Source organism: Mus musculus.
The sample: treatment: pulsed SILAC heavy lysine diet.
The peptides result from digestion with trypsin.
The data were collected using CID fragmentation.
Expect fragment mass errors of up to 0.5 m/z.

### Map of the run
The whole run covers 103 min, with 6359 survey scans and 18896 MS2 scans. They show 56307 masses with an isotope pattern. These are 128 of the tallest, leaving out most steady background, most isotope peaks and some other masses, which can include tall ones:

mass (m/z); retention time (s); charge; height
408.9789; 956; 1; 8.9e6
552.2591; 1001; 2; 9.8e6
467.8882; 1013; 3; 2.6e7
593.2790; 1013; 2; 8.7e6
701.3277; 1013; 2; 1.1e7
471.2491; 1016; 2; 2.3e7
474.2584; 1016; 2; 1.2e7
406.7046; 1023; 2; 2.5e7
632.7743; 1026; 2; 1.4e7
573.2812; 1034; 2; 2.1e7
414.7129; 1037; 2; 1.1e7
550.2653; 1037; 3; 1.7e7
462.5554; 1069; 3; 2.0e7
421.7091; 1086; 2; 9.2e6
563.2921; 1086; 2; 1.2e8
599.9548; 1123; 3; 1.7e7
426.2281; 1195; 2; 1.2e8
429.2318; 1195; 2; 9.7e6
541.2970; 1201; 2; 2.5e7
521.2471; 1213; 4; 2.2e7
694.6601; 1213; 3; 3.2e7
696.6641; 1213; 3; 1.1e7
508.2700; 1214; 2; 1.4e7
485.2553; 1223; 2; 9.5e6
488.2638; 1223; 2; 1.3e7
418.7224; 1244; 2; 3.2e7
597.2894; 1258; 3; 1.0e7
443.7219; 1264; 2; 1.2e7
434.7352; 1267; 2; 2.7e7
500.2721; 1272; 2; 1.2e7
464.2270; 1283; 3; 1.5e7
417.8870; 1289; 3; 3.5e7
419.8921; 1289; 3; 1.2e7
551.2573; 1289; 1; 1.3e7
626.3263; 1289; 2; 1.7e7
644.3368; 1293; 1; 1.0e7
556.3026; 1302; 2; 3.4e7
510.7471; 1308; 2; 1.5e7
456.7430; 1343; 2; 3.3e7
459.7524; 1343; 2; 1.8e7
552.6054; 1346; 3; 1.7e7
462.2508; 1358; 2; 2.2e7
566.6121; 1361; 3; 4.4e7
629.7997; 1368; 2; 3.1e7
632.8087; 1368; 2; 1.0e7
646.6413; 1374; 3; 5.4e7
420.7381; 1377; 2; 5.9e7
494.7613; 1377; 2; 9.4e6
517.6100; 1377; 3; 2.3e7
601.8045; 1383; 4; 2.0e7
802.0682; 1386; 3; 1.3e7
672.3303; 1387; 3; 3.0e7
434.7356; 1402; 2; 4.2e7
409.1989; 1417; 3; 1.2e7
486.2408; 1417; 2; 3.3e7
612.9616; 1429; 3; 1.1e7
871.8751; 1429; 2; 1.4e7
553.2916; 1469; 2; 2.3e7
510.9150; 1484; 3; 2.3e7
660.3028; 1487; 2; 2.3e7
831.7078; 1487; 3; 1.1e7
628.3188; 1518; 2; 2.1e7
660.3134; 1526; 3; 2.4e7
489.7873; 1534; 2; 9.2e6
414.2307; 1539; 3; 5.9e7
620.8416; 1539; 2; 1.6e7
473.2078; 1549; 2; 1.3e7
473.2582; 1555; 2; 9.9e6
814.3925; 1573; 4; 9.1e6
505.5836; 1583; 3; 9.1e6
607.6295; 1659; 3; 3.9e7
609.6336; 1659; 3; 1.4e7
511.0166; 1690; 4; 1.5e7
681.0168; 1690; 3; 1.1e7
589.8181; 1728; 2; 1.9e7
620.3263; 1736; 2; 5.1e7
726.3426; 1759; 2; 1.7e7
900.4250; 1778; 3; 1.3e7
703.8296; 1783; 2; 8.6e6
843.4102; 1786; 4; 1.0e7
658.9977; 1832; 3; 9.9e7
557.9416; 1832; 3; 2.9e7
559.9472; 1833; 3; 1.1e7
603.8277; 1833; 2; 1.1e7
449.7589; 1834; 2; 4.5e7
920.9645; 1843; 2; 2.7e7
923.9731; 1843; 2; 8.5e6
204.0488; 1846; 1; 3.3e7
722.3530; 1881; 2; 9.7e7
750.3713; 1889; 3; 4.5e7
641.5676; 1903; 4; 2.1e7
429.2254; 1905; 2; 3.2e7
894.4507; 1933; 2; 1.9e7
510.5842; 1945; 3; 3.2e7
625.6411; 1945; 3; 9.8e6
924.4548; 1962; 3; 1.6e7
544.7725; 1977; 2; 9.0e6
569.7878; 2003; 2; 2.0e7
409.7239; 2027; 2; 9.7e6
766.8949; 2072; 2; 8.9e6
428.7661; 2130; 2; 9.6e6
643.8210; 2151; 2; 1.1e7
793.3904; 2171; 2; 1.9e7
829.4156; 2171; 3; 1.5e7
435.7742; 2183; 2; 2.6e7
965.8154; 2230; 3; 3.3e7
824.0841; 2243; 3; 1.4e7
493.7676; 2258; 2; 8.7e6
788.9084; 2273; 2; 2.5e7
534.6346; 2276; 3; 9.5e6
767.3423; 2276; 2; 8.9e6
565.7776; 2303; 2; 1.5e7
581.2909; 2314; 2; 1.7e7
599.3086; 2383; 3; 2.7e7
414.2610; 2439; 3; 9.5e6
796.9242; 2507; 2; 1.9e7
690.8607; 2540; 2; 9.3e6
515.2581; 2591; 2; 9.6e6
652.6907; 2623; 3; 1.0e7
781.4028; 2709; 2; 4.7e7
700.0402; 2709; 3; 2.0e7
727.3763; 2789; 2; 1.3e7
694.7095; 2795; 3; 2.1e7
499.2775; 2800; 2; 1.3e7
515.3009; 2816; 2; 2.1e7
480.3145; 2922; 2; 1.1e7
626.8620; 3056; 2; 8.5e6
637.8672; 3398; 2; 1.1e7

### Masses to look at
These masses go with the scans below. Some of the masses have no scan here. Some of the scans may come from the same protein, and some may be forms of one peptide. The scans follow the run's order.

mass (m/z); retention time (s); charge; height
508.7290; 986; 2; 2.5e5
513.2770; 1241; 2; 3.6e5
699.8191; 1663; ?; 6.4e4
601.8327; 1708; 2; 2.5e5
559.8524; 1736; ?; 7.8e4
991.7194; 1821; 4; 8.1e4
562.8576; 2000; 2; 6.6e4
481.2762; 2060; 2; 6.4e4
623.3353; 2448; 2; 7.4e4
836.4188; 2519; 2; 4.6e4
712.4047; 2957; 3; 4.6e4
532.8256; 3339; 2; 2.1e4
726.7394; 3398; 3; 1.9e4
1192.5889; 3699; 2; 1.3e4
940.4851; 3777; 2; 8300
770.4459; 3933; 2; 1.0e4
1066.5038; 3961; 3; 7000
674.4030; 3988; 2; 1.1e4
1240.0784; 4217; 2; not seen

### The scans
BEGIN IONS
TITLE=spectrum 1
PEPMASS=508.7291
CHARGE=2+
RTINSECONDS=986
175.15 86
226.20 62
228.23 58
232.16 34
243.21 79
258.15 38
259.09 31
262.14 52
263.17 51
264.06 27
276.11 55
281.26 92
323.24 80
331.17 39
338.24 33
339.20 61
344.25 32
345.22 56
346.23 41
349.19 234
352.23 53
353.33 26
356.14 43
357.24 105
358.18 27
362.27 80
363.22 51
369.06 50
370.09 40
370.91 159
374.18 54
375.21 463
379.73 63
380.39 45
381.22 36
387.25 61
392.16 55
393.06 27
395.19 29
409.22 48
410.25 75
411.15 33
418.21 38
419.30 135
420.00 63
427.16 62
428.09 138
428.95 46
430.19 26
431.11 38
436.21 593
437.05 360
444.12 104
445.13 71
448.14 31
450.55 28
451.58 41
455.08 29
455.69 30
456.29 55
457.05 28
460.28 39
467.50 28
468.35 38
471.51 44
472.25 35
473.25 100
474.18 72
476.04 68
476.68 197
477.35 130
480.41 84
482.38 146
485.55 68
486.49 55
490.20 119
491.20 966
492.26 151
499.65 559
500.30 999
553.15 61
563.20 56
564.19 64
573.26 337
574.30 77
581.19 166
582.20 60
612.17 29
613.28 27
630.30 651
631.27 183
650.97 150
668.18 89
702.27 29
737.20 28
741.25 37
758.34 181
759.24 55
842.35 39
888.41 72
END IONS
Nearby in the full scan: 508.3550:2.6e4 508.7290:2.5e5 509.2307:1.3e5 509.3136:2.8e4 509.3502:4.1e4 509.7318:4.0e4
Top candidate: GSNQGHSSSR
P(correct): 99%
Ion assignments: {"y1": 175.15, "y2": 262.14, "y3": 349.19, "y4": 436.21, "y5": 573.26, "y6": 630.30, "y7": 758.34, "y9++": 480.41, "b4": 387.25, "b5": 444.12, "b6": 581.19, "b7": 668.18, "b9": 842.35, "y3-H2O": 331.17, "y4-H2O": 418.21, "y7-H2O++": 370.91, "b5-NH3": 427.16, "b6-H2O": 563.20, "b6-NH3": 564.19, "precursor-H2O++": 499.65, "y5 isotope": 574.30, "b6 isotope": 582.20, "y6 isotope": 631.27, "y7 isotope": 759.24}

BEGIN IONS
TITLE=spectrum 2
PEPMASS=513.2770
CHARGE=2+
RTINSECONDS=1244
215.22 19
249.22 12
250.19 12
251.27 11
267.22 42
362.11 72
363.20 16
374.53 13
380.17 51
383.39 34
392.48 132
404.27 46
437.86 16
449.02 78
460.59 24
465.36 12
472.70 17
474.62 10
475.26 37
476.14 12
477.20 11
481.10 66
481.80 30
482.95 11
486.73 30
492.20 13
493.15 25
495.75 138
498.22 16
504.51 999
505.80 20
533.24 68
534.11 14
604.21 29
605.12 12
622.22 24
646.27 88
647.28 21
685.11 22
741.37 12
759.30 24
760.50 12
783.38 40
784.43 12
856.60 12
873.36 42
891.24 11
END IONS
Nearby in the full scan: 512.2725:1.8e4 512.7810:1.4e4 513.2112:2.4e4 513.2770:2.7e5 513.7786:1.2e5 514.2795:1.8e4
Top candidate: EIHLEHNK(+6.02)
P(correct): 99%
Ion assignments: {"y3": 404.27, "y4": 533.24, "y5": 646.27, "y6": 783.38, "y6++": 392.48, "b3": 380.17, "b4": 493.15, "b5": 622.22, "b6": 759.30, "b7": 873.36, "b3-H2O": 362.11, "b4-H2O": 475.26, "b5-H2O": 604.21, "precursor-H2O++": 504.51, "b3-H2O isotope": 363.20, "b4-H2O isotope": 476.14, "y4 isotope": 534.11, "b5-H2O isotope": 605.12, "y5 isotope": 647.28, "b6 isotope": 760.50, "y6 isotope": 784.43}

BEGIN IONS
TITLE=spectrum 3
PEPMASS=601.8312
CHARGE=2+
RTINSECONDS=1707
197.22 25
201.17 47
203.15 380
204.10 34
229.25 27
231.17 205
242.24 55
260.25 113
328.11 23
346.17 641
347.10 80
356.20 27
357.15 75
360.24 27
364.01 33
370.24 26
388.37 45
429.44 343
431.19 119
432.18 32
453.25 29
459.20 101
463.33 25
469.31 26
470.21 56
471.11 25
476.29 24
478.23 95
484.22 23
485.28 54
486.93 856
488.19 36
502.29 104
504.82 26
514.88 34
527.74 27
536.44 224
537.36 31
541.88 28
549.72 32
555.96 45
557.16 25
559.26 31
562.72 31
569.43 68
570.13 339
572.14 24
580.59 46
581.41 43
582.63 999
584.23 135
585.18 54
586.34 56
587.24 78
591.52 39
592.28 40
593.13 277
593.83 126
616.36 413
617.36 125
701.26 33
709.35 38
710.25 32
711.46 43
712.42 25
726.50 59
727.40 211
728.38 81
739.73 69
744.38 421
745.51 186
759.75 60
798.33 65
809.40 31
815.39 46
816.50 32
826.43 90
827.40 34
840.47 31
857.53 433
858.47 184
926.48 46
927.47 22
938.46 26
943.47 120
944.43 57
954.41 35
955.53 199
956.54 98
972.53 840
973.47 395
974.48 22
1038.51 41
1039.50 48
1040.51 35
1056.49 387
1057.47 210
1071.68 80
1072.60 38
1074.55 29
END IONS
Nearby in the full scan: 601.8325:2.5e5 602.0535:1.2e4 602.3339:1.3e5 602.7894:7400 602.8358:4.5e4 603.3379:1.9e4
Top candidate: MVDLQNNKIK
P(correct): 99%
Ion assignments: {"y2": 260.25, "y3": 388.37, "y4": 502.29, "y5": 616.36, "y6": 744.38, "y7": 857.53, "y7++": 429.44, "y8": 972.53, "y8++": 486.93, "y9": 1071.68, "y9++": 536.44, "b2": 231.17, "b3": 346.17, "b4": 459.20, "b5": 587.24, "b6": 701.26, "b7": 815.39, "b8": 943.47, "b9": 1056.49, "y3-H2O": 370.24, "y4-NH3": 485.28, "y6-NH3": 727.40, "y7-NH3": 840.47, "y8-NH3": 955.53, "b3-H2O": 328.11, "b7-NH3": 798.33, "b8-NH3": 926.48, "b9-H2O": 1038.51, "b9-NH3": 1039.50, "a2": 203.15, "a4": 431.19, "precursor-H2O++": 593.13, "y5 isotope": 617.36, "y6-NH3 isotope": 728.38, "y6 isotope": 745.51, "y7 isotope": 858.47, "b8-NH3 isotope": 927.47, "b8 isotope": 944.43, "y8-NH3 isotope": 956.54, "y8 isotope": 973.47, "b9-NH3 isotope": 1040.51, "b9 isotope": 1057.47, "y9 isotope": 1072.60}

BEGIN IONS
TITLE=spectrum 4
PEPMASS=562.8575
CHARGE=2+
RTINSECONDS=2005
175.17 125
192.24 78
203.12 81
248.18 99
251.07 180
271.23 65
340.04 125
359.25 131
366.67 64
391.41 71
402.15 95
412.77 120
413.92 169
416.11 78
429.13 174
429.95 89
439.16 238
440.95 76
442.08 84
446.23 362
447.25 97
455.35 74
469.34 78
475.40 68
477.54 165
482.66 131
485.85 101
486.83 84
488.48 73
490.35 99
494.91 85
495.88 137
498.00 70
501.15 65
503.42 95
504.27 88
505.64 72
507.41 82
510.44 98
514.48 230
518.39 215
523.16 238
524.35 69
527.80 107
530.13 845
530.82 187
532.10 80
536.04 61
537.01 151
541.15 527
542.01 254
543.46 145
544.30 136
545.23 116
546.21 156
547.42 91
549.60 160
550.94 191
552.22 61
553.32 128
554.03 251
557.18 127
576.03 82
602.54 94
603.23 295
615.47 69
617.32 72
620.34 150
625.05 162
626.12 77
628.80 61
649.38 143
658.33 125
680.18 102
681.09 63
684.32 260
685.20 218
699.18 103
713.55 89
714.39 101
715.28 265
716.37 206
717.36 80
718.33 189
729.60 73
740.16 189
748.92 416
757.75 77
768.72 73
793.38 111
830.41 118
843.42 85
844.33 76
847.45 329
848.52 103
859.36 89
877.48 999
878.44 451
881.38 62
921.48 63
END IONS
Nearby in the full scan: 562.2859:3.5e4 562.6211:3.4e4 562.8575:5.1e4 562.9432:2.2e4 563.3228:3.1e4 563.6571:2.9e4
Top candidate: unassigned

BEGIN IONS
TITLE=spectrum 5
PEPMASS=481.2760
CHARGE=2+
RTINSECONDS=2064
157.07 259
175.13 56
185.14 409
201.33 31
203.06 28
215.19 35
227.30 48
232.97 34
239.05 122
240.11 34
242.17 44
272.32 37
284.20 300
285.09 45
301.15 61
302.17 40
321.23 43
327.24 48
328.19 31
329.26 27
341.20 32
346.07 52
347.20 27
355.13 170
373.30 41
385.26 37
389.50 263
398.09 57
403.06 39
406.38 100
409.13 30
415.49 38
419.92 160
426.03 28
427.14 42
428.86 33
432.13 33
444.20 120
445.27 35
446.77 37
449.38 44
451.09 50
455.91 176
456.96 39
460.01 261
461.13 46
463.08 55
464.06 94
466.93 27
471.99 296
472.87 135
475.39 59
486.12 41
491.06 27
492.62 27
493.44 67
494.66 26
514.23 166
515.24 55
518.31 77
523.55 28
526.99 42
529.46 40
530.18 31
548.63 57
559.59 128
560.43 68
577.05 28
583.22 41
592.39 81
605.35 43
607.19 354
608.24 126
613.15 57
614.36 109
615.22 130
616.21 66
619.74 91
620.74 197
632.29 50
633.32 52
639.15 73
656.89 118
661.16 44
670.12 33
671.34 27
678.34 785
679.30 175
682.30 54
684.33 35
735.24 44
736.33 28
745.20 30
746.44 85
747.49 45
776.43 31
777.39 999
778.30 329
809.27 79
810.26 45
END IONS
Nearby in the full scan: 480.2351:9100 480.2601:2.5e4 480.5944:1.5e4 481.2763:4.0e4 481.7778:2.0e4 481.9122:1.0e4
Top candidate: ALVAYYQK(+6.02)
P(correct): 99%
Ion assignments: {"y3": 444.20, "y4": 607.19, "y5": 678.34, "y6": 777.39, "b2": 185.14, "b3": 284.20, "b4": 355.13, "b5": 518.31, "a2": 157.07, "y3 isotope": 445.27, "y4 isotope": 608.24, "y5 isotope": 679.30, "y6 isotope": 778.30}

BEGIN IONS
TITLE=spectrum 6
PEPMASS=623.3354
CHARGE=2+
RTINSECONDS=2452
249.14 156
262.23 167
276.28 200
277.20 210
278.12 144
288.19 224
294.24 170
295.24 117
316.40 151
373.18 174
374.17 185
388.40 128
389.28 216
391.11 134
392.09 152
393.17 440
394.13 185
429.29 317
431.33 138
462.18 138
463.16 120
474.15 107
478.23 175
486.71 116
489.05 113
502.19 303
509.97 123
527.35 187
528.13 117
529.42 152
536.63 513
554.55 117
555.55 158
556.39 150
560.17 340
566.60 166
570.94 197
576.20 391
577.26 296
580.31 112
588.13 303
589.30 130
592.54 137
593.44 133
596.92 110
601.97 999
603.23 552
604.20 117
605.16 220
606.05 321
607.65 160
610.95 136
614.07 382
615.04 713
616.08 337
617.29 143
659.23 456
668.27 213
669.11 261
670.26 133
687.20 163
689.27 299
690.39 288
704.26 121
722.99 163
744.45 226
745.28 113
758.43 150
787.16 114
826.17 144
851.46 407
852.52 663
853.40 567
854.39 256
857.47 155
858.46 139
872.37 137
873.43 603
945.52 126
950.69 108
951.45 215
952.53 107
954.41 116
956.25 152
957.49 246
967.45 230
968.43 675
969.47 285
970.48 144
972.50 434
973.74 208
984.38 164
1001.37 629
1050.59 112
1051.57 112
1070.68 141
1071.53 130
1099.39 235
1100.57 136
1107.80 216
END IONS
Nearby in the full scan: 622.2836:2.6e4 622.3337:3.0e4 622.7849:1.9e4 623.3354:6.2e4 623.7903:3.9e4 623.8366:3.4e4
Compared with scan 3, this peptide measures about 43.01 Da heavier. The peaks in common include scan 3's y3, y6, y7, y7++, y8 and y9++. Moved by the same mass: scan 3's b9 to 1099.39.
Top candidate: (+43.01)-MVDLQNNKIK
P(correct): 85%
Could also be: anything else (prob. 15%)
Ion assignments: {"y3": 388.40, "y6": 744.45, "y7": 857.47, "y7++": 429.29, "y8": 972.50, "y9++": 536.63, "b9": 1099.39, "b8-H2O": 968.43, "a4": 474.15, "b4 or y4": 502.19, "precursor-H2O++": 614.07, "y6 isotope": 745.28, "b8-H2O isotope": 969.47, "b9 isotope": 1100.57}

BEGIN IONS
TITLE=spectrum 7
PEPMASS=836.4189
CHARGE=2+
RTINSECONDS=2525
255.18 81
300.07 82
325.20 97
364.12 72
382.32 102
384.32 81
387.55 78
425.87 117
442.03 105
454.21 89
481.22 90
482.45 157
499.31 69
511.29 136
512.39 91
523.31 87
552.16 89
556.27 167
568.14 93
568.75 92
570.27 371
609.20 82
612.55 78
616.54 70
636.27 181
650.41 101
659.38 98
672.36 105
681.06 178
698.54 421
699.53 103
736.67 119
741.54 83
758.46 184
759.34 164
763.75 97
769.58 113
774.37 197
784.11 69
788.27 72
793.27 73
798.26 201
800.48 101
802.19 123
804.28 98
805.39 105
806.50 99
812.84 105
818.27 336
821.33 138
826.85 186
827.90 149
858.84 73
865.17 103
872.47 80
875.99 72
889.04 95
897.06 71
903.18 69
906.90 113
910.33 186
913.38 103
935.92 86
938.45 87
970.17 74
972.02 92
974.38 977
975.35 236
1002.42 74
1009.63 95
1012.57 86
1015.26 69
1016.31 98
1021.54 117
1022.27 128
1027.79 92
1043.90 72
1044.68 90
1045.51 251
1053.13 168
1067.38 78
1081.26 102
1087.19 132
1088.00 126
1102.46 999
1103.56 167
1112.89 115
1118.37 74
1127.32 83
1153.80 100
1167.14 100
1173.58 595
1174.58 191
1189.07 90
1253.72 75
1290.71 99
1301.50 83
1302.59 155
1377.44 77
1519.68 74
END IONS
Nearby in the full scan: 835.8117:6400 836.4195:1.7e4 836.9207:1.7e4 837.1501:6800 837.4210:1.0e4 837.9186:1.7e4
Top candidate: ADALQAGASQFETSAAK(+6.02)
P(correct): 99%
Ion assignments: {"y4": 382.32, "y7": 759.34, "y9": 974.38, "y10": 1045.51, "y10++": 523.31, "y11": 1102.46, "y12": 1173.58, "y13": 1301.50, "b5": 499.31, "b6": 570.27, "b10": 913.38, "b13": 1290.71, "b16": 1519.68, "y4-H2O": 364.12, "b5-H2O": 481.22, "b7-H2O": 609.20, "y9 isotope": 975.35, "y11 isotope": 1103.56, "y12 isotope": 1174.58}

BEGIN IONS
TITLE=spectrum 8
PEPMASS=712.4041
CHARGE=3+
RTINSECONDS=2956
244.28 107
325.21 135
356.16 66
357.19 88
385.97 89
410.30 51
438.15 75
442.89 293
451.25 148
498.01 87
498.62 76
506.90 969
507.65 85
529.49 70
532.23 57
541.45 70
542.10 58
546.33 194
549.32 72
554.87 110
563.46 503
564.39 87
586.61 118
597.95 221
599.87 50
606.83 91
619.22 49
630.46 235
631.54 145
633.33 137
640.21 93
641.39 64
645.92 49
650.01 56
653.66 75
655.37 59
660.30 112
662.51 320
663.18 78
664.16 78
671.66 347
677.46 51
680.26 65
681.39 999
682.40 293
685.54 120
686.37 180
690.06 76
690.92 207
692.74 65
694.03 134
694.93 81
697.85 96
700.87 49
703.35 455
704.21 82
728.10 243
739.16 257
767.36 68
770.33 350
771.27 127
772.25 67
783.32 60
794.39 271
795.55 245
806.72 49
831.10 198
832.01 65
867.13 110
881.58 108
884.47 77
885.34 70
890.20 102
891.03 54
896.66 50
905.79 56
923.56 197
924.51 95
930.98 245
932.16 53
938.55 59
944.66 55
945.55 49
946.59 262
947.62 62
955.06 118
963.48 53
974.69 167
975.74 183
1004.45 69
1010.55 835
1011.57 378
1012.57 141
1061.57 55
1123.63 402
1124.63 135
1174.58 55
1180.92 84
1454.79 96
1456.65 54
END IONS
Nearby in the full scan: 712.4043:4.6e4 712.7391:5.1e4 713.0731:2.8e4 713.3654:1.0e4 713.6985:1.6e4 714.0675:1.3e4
Top candidate: RLYLSHNQLSEIPLNLPK
P(correct): 99%
Ion assignments: {"y2": 244.28, "y3": 357.19, "y6": 681.39, "y7": 794.39, "y8": 923.56, "y9": 1010.55, "y10": 1123.63, "b4": 546.33, "b5": 633.33, "b6": 770.33, "b6++": 385.97, "b7": 884.47, "b7++": 442.89, "b8++": 506.90, "b9++": 563.46, "b10++": 606.83, "b11++": 671.66, "b12": 1454.79, "b12++": 728.10, "b15++": 890.20, "b16++": 946.59, "b10-H2O++": 597.95, "b11-H2O++": 662.51, "b13-H2O++": 767.36, "y6 isotope": 682.40, "b6 isotope": 771.27, "y8 isotope": 924.51, "y9 isotope": 1011.57, "y10 isotope": 1124.63}

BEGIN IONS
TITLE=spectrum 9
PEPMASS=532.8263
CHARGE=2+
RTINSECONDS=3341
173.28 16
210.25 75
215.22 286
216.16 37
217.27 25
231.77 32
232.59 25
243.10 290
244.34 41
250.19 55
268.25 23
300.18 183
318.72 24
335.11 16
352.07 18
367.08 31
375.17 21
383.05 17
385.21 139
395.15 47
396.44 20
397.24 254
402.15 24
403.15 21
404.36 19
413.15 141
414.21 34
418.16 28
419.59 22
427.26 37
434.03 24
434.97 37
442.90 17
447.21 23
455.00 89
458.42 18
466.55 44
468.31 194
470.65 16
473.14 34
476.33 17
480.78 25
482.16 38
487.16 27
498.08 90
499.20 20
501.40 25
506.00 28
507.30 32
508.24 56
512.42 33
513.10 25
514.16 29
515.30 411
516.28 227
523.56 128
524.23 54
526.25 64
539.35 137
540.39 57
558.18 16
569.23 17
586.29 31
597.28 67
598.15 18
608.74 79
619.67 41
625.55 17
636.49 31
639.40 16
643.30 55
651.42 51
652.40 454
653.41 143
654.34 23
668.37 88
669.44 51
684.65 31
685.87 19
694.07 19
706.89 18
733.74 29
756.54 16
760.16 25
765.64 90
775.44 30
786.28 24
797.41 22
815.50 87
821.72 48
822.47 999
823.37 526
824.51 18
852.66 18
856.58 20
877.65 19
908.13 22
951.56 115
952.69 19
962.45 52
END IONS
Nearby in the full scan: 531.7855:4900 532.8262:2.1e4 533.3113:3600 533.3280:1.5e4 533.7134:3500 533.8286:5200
Top candidate: IEGLLAAFPK(+6.02)
P(correct): 99%
Ion assignments: {"y2": 250.19, "y3": 397.24, "y4": 468.31, "y5": 539.35, "y6": 652.40, "y7": 765.64, "y8": 822.47, "y9": 951.56, "b2": 243.10, "b3": 300.18, "b4": 413.15, "b5": 526.25, "b6": 597.28, "b7": 668.37, "b8": 815.50, "b4-H2O": 395.15, "b5-H2O": 508.24, "b8-H2O": 797.41, "a2": 215.22, "a4": 385.21, "b4 isotope": 414.21, "y5 isotope": 540.39, "b6 isotope": 598.15, "y6 isotope": 653.41, "y8 isotope": 823.37, "y9 isotope": 952.69}

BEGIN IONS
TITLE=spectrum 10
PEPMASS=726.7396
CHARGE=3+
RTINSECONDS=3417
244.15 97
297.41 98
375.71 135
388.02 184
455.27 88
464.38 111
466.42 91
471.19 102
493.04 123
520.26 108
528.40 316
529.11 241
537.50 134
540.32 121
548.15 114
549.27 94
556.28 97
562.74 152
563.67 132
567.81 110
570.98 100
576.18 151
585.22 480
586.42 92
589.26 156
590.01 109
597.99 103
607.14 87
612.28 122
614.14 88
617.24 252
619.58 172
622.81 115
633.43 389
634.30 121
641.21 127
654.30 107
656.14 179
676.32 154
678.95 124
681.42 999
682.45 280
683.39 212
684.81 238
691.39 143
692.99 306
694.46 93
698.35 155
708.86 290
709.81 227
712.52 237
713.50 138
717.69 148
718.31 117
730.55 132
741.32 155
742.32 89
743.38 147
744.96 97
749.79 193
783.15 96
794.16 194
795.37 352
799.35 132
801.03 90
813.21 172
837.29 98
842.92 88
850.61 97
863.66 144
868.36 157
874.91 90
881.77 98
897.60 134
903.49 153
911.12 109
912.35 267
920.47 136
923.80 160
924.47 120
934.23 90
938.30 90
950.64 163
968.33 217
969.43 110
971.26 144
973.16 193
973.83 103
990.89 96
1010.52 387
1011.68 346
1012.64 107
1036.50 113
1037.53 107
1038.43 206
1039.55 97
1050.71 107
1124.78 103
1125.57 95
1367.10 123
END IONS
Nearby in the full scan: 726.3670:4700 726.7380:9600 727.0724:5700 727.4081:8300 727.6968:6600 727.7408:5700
Against scan 8, the neutral mass is about 43.01 Da heavier. The peaks in common include scan 8's y2, y6 and y9. Moved by the same mass, divided by the ion's charge: that scan's b4 to 589.26, b5 to 676.32, b6 to 813.21, b7++ to 464.38, b8++ to 528.40.
Top candidate: (+43.01)-RLYLSHNQLSEIPLNLPK
P(correct): 75%
Could also be: anything else (prob. 25%)
Ion assignments: {"y2": 244.15, "y4": 471.19, "y6": 681.42, "y9": 1010.52, "y14++": 795.37, "b4": 589.26, "b5": 676.32, "b6": 813.21, "b7++": 464.38, "b8++": 528.40, "b9++": 585.22, "b11++": 692.99, "b8-NH3": 1038.43, "y6 isotope": 682.45, "b8-NH3 isotope": 1039.55}

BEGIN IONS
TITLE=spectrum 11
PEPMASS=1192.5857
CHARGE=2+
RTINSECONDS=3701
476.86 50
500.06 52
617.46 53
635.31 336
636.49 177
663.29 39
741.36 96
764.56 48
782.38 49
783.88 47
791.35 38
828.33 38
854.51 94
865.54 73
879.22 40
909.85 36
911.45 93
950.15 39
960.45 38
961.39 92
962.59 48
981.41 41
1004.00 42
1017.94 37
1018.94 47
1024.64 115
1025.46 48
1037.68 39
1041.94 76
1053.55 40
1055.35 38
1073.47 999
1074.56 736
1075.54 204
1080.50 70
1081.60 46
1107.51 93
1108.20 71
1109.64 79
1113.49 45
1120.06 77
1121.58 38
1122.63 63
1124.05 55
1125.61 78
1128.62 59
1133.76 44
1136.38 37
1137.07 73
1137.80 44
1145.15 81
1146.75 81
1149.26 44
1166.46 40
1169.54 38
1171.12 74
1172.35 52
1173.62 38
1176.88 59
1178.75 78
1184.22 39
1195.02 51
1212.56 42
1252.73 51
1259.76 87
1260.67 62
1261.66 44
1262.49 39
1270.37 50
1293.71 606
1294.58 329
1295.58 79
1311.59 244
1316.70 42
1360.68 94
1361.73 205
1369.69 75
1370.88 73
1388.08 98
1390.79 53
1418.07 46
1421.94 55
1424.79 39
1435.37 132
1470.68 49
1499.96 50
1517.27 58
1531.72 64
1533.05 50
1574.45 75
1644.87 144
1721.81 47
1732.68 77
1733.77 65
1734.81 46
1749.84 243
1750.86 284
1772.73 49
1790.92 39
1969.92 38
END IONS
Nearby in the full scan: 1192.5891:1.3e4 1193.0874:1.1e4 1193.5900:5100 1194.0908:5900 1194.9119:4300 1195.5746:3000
Top candidate: (+43.01)-VVHC(+57.02)SDLGLTSVPNNIPFDTR
P(correct): 55%
Could also be: anything else (prob. 45%)
Ion assignments: {"y5": 635.31, "y9": 1073.47, "y11": 1259.76, "y12": 1360.68, "b6": 741.36, "b7": 854.51, "b8": 911.45, "b9": 1024.64, "b10": 1125.61, "b11": 1212.56, "b12": 1311.59, "b16": 1749.84, "b10-H2O": 1107.51, "b12-H2O": 1293.71, "b13-H2O": 1390.79, "y5 isotope": 636.49, "b9 isotope": 1025.46, "y9 isotope": 1074.56, "y11 isotope": 1260.67, "b12-H2O isotope": 1294.58, "b16 isotope": 1750.86}

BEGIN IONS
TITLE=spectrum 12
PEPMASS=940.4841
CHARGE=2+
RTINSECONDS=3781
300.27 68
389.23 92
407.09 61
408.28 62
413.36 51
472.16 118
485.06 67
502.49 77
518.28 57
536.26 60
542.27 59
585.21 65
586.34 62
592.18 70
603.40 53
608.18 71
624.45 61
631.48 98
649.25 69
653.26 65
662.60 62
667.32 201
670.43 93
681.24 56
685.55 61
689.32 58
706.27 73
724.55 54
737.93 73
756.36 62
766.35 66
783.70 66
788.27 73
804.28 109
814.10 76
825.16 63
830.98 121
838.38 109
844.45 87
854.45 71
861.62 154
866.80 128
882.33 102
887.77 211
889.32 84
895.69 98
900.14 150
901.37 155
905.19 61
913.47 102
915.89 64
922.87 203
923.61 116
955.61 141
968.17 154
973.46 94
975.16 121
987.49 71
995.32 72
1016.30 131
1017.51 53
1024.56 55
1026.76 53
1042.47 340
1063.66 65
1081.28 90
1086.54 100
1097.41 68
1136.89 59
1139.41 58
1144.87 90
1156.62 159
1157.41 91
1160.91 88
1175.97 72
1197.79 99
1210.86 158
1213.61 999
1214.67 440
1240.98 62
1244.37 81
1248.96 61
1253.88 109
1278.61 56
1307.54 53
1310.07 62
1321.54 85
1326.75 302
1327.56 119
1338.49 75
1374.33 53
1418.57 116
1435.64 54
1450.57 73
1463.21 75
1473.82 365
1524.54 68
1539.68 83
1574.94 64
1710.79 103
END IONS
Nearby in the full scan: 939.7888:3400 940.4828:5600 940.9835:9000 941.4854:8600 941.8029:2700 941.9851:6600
Top candidate: MSSTFIGNSTAIQELFK(+6.02)
P(correct): 99%
Ion assignments: {"y2": 300.27, "y3": 413.36, "y4": 542.27, "y5": 670.43, "y7": 854.45, "y8": 955.61, "y9": 1042.47, "y10": 1156.62, "y11": 1213.61, "y12": 1326.75, "y13": 1473.82, "y14": 1574.94, "b4": 407.09, "b6": 667.32, "b8": 838.38, "b11": 1097.41, "y9-H2O": 1024.56, "b4-H2O": 389.23, "b5-H2O": 536.26, "b6-H2O": 649.25, "b7-H2O": 706.27, "b13-NH3": 1321.54, "b14-NH3": 1450.57, "b16-NH3": 1710.79, "y11 isotope": 1214.67, "y12 isotope": 1327.56}

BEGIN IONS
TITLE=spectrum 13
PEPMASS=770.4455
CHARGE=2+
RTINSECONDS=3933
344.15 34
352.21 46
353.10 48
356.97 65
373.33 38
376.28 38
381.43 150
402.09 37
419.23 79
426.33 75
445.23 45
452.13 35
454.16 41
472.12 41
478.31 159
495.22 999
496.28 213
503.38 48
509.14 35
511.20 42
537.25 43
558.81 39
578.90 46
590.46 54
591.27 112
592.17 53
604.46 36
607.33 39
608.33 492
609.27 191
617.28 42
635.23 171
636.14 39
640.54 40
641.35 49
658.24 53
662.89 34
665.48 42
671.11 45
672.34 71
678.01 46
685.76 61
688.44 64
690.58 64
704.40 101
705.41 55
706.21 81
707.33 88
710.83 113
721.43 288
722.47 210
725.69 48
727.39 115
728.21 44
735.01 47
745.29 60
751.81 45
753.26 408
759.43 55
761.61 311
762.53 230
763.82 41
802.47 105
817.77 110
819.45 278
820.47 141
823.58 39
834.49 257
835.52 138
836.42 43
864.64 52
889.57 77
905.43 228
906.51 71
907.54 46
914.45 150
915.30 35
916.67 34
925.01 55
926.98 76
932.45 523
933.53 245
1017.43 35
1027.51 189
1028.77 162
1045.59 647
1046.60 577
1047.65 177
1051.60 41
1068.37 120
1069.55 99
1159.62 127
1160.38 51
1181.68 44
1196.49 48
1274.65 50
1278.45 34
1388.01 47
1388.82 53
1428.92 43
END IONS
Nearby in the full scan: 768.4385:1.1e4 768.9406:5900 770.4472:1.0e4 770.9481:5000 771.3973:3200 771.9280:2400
Top candidate: GLTSLYALILNNNK(+6.02)
P(correct): 99%
Ion assignments: {"y4": 495.22, "y5": 608.33, "y6": 721.43, "y7": 834.49, "y8": 905.43, "y10": 1181.68, "b6": 635.23, "b7": 706.21, "b8": 819.45, "b9": 932.45, "b10": 1045.59, "b11": 1159.62, "y6-NH3": 704.40, "y9-NH3": 1051.60, "b5-H2O": 454.16, "b6-H2O": 617.28, "b9-H2O": 914.45, "b10-H2O": 1027.51, "a6": 607.33, "y5-NH3 or y10++": 591.27, "precursor-H2O++": 761.61, "y4 isotope": 496.28, "y5 isotope": 609.27, "b6 isotope": 636.14, "y6-NH3 isotope": 705.41, "b8 isotope": 820.47, "y7 isotope": 835.52, "y8 isotope": 906.51, "b9-H2O isotope": 915.30, "b9 isotope": 933.53}

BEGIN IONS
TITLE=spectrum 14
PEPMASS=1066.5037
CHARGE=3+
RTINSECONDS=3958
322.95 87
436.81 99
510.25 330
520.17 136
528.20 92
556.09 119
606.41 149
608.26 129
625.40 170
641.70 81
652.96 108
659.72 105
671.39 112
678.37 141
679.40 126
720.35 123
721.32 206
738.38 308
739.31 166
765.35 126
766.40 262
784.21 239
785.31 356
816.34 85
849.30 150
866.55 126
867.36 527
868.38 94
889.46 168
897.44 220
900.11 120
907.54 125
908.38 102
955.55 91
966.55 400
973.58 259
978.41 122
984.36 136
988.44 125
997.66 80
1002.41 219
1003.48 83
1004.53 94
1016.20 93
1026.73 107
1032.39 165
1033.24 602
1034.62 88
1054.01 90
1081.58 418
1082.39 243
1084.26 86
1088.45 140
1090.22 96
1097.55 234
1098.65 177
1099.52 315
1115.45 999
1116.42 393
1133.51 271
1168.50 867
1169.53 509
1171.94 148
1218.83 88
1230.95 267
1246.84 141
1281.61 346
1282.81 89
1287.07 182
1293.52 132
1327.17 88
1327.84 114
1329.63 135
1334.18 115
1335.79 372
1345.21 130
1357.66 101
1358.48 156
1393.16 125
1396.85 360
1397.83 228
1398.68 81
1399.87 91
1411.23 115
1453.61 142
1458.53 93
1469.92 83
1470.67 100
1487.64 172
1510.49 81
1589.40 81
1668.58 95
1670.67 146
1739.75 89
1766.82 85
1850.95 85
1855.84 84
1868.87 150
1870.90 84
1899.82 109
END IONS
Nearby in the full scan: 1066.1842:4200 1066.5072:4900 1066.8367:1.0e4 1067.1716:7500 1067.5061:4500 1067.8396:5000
Top candidate: EPWDGK(+6.02)DGELPVEDDIDLSDVELDDLEK(+6.02)
P(correct): 99%
Ion assignments: {"y4": 510.25, "y5": 625.40, "y6": 738.38, "y7": 867.36, "y8": 966.55, "y9": 1081.58, "y10": 1168.50, "y11": 1281.61, "y12": 1396.85, "y15": 1739.75, "y16": 1868.87, "y17++": 984.36, "y18++": 1033.24, "y24++": 1335.79, "b4": 528.20, "b10": 1133.51, "b12": 1329.63, "b23++": 1287.07, "y5-NH3": 608.26, "y6-H2O": 720.35, "b7-H2O": 816.34, "b9-H2O": 1002.41, "b10-H2O": 1115.45, "y25++ or b25-H2O++": 1393.16, "b13 or b26++": 1458.53, "y6 isotope": 739.31, "y7 isotope": 868.38, "b9-H2O isotope": 1003.48, "y9 isotope": 1082.39, "b10-H2O isotope": 1116.42, "y10 isotope": 1169.53, "y12 isotope": 1397.83}

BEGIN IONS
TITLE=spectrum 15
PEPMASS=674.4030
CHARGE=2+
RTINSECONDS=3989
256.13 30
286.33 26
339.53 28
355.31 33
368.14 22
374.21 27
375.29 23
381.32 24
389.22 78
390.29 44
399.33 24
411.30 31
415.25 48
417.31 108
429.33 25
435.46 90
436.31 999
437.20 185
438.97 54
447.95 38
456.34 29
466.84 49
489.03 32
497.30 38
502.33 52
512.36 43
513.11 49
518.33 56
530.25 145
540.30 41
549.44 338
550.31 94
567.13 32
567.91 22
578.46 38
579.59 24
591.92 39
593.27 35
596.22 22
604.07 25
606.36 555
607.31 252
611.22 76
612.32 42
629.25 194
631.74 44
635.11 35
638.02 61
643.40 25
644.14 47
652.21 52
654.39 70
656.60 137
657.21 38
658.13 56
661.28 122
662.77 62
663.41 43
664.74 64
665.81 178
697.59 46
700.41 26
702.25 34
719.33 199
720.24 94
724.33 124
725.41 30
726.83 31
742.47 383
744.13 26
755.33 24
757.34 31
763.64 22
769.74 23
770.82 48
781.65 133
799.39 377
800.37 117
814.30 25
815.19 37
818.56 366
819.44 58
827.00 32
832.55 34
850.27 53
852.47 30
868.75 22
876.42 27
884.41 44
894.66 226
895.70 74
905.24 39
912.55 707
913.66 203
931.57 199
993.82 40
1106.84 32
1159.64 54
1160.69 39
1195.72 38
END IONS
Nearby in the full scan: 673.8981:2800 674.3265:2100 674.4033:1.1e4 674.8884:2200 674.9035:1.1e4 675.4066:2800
Top candidate: TSDLIVLGLPWK(+6.02)
P(correct): 99%
Ion assignments: {"y3": 436.31, "y4": 549.44, "y5": 606.36, "y6": 719.33, "y7": 818.56, "y8": 931.57, "y10": 1159.64, "b4": 417.31, "b5": 530.25, "b6": 629.25, "b7": 742.47, "b8": 799.39, "b9": 912.55, "b11": 1195.72, "b5-H2O": 512.36, "b7-H2O": 724.33, "b9-H2O": 894.66, "a4": 389.22, "a5": 502.33, "y3 isotope": 437.20, "y4 isotope": 550.31, "y5 isotope": 607.31, "y6 isotope": 720.24, "b7-H2O isotope": 725.41, "b8 isotope": 800.37, "y7 isotope": 819.44, "b9-H2O isotope": 895.70, "b9 isotope": 913.66, "y10 isotope": 1160.69}

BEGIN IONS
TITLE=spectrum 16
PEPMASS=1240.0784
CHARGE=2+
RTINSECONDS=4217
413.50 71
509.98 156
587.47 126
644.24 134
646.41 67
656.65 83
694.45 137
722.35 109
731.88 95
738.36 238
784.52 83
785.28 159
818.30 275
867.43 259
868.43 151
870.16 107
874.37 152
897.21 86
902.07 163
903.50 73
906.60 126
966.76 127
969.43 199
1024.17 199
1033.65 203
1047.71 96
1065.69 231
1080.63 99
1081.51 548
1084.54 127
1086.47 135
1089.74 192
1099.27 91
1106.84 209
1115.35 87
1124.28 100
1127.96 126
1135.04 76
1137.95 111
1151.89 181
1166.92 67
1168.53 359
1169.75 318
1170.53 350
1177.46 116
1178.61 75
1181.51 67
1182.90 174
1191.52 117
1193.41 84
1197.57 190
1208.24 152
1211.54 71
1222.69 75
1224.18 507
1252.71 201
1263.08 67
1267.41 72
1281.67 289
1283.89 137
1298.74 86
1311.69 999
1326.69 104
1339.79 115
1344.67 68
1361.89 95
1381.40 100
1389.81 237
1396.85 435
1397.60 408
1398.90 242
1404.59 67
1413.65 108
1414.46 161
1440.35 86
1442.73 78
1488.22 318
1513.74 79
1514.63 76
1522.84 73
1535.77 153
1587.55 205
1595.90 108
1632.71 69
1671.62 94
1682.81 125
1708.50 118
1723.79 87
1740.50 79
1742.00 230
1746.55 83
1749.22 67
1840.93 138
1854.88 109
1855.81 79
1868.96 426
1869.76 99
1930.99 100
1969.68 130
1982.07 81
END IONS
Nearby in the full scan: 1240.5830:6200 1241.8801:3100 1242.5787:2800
Compared with scan 14, the neutral mass is about 718.35 Da lighter. Shared peaks include scan 14's y6, y7, y8, y9, y10, y11, y12 and y16.
Top candidate: DGELPVEDDIDLSDVELDDLEK(+6.02)
P(correct): 99%
Ion assignments: {"y6": 738.36, "y7": 867.43, "y8": 966.76, "y9": 1081.51, "y10": 1168.53, "y11": 1281.67, "y12": 1396.85, "y16": 1868.96, "y19++": 1089.74, "y21++": 1182.90, "b12": 1311.69, "b14": 1513.74, "b16": 1742.00, "b17": 1854.88, "b7-H2O": 722.35, "b10-H2O": 1065.69, "b11-NH3": 1181.51, "b16-H2O": 1723.79, "y7 isotope": 868.43, "b14 isotope": 1514.63, "b17 isotope": 1855.81, "y16 isotope": 1869.76}

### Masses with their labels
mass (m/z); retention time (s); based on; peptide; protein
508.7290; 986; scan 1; GSNQGHSSSR; Flg
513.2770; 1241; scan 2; EIHLEHNK(+6.02); Aspn
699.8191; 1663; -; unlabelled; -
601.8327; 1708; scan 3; MVDLQNNKIK; Aspn
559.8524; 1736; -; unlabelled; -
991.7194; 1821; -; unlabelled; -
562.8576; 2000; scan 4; unlabelled; -
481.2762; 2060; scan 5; ALVAYYQK(+6.02); Rps16
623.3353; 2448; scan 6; (+43.01)-MVDLQNNKIK; Aspn
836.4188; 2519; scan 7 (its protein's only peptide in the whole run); ADALQAGASQFETSAAK(+6.02); Vamp2 (or a close relative) (rests on one peptide)
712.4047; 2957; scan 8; RLYLSHNQLSEIPLNLPK; Aspn
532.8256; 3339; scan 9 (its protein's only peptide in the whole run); IEGLLAAFPK(+6.02); Arcn1 (rests on one peptide)
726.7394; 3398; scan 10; (+43.01)-RLYLSHNQLSEIPLNLPK (uncertain); Aspn, if the peptide is right
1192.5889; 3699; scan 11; (+43.01)-VVHC(+57.02)SDLGLTSVPNNIPFDTR (uncertain); Aspn, if the peptide is right
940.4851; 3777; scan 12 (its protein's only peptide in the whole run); MSSTFIGNSTAIQELFK(+6.02); Tubb3 (rests on one peptide)
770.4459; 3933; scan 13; GLTSLYALILNNNK(+6.02); Aspn
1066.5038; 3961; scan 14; EPWDGK(+6.02)DGELPVEDDIDLSDVELDDLEK(+6.02); Pdia6
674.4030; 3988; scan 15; TSDLIVLGLPWK(+6.02); Tardbp
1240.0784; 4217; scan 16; DGELPVEDDIDLSDVELDDLEK(+6.02); Pdia6

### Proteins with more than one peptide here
- Scans 2, 3, 6, 8 and 13: 4 peptides of Asporin (Aspn, Q99MQ4). These scans cover residues 99-108, 117-130, 147-164 and 286-293 of its 373 residues. Scans 10 and 11 may belong here too.
- Scans 14 and 16: 2 peptides of Protein disulfide-isomerase A6 (Pdia6, Q922R8). These scans cover residues 410-437 of its 440 residues.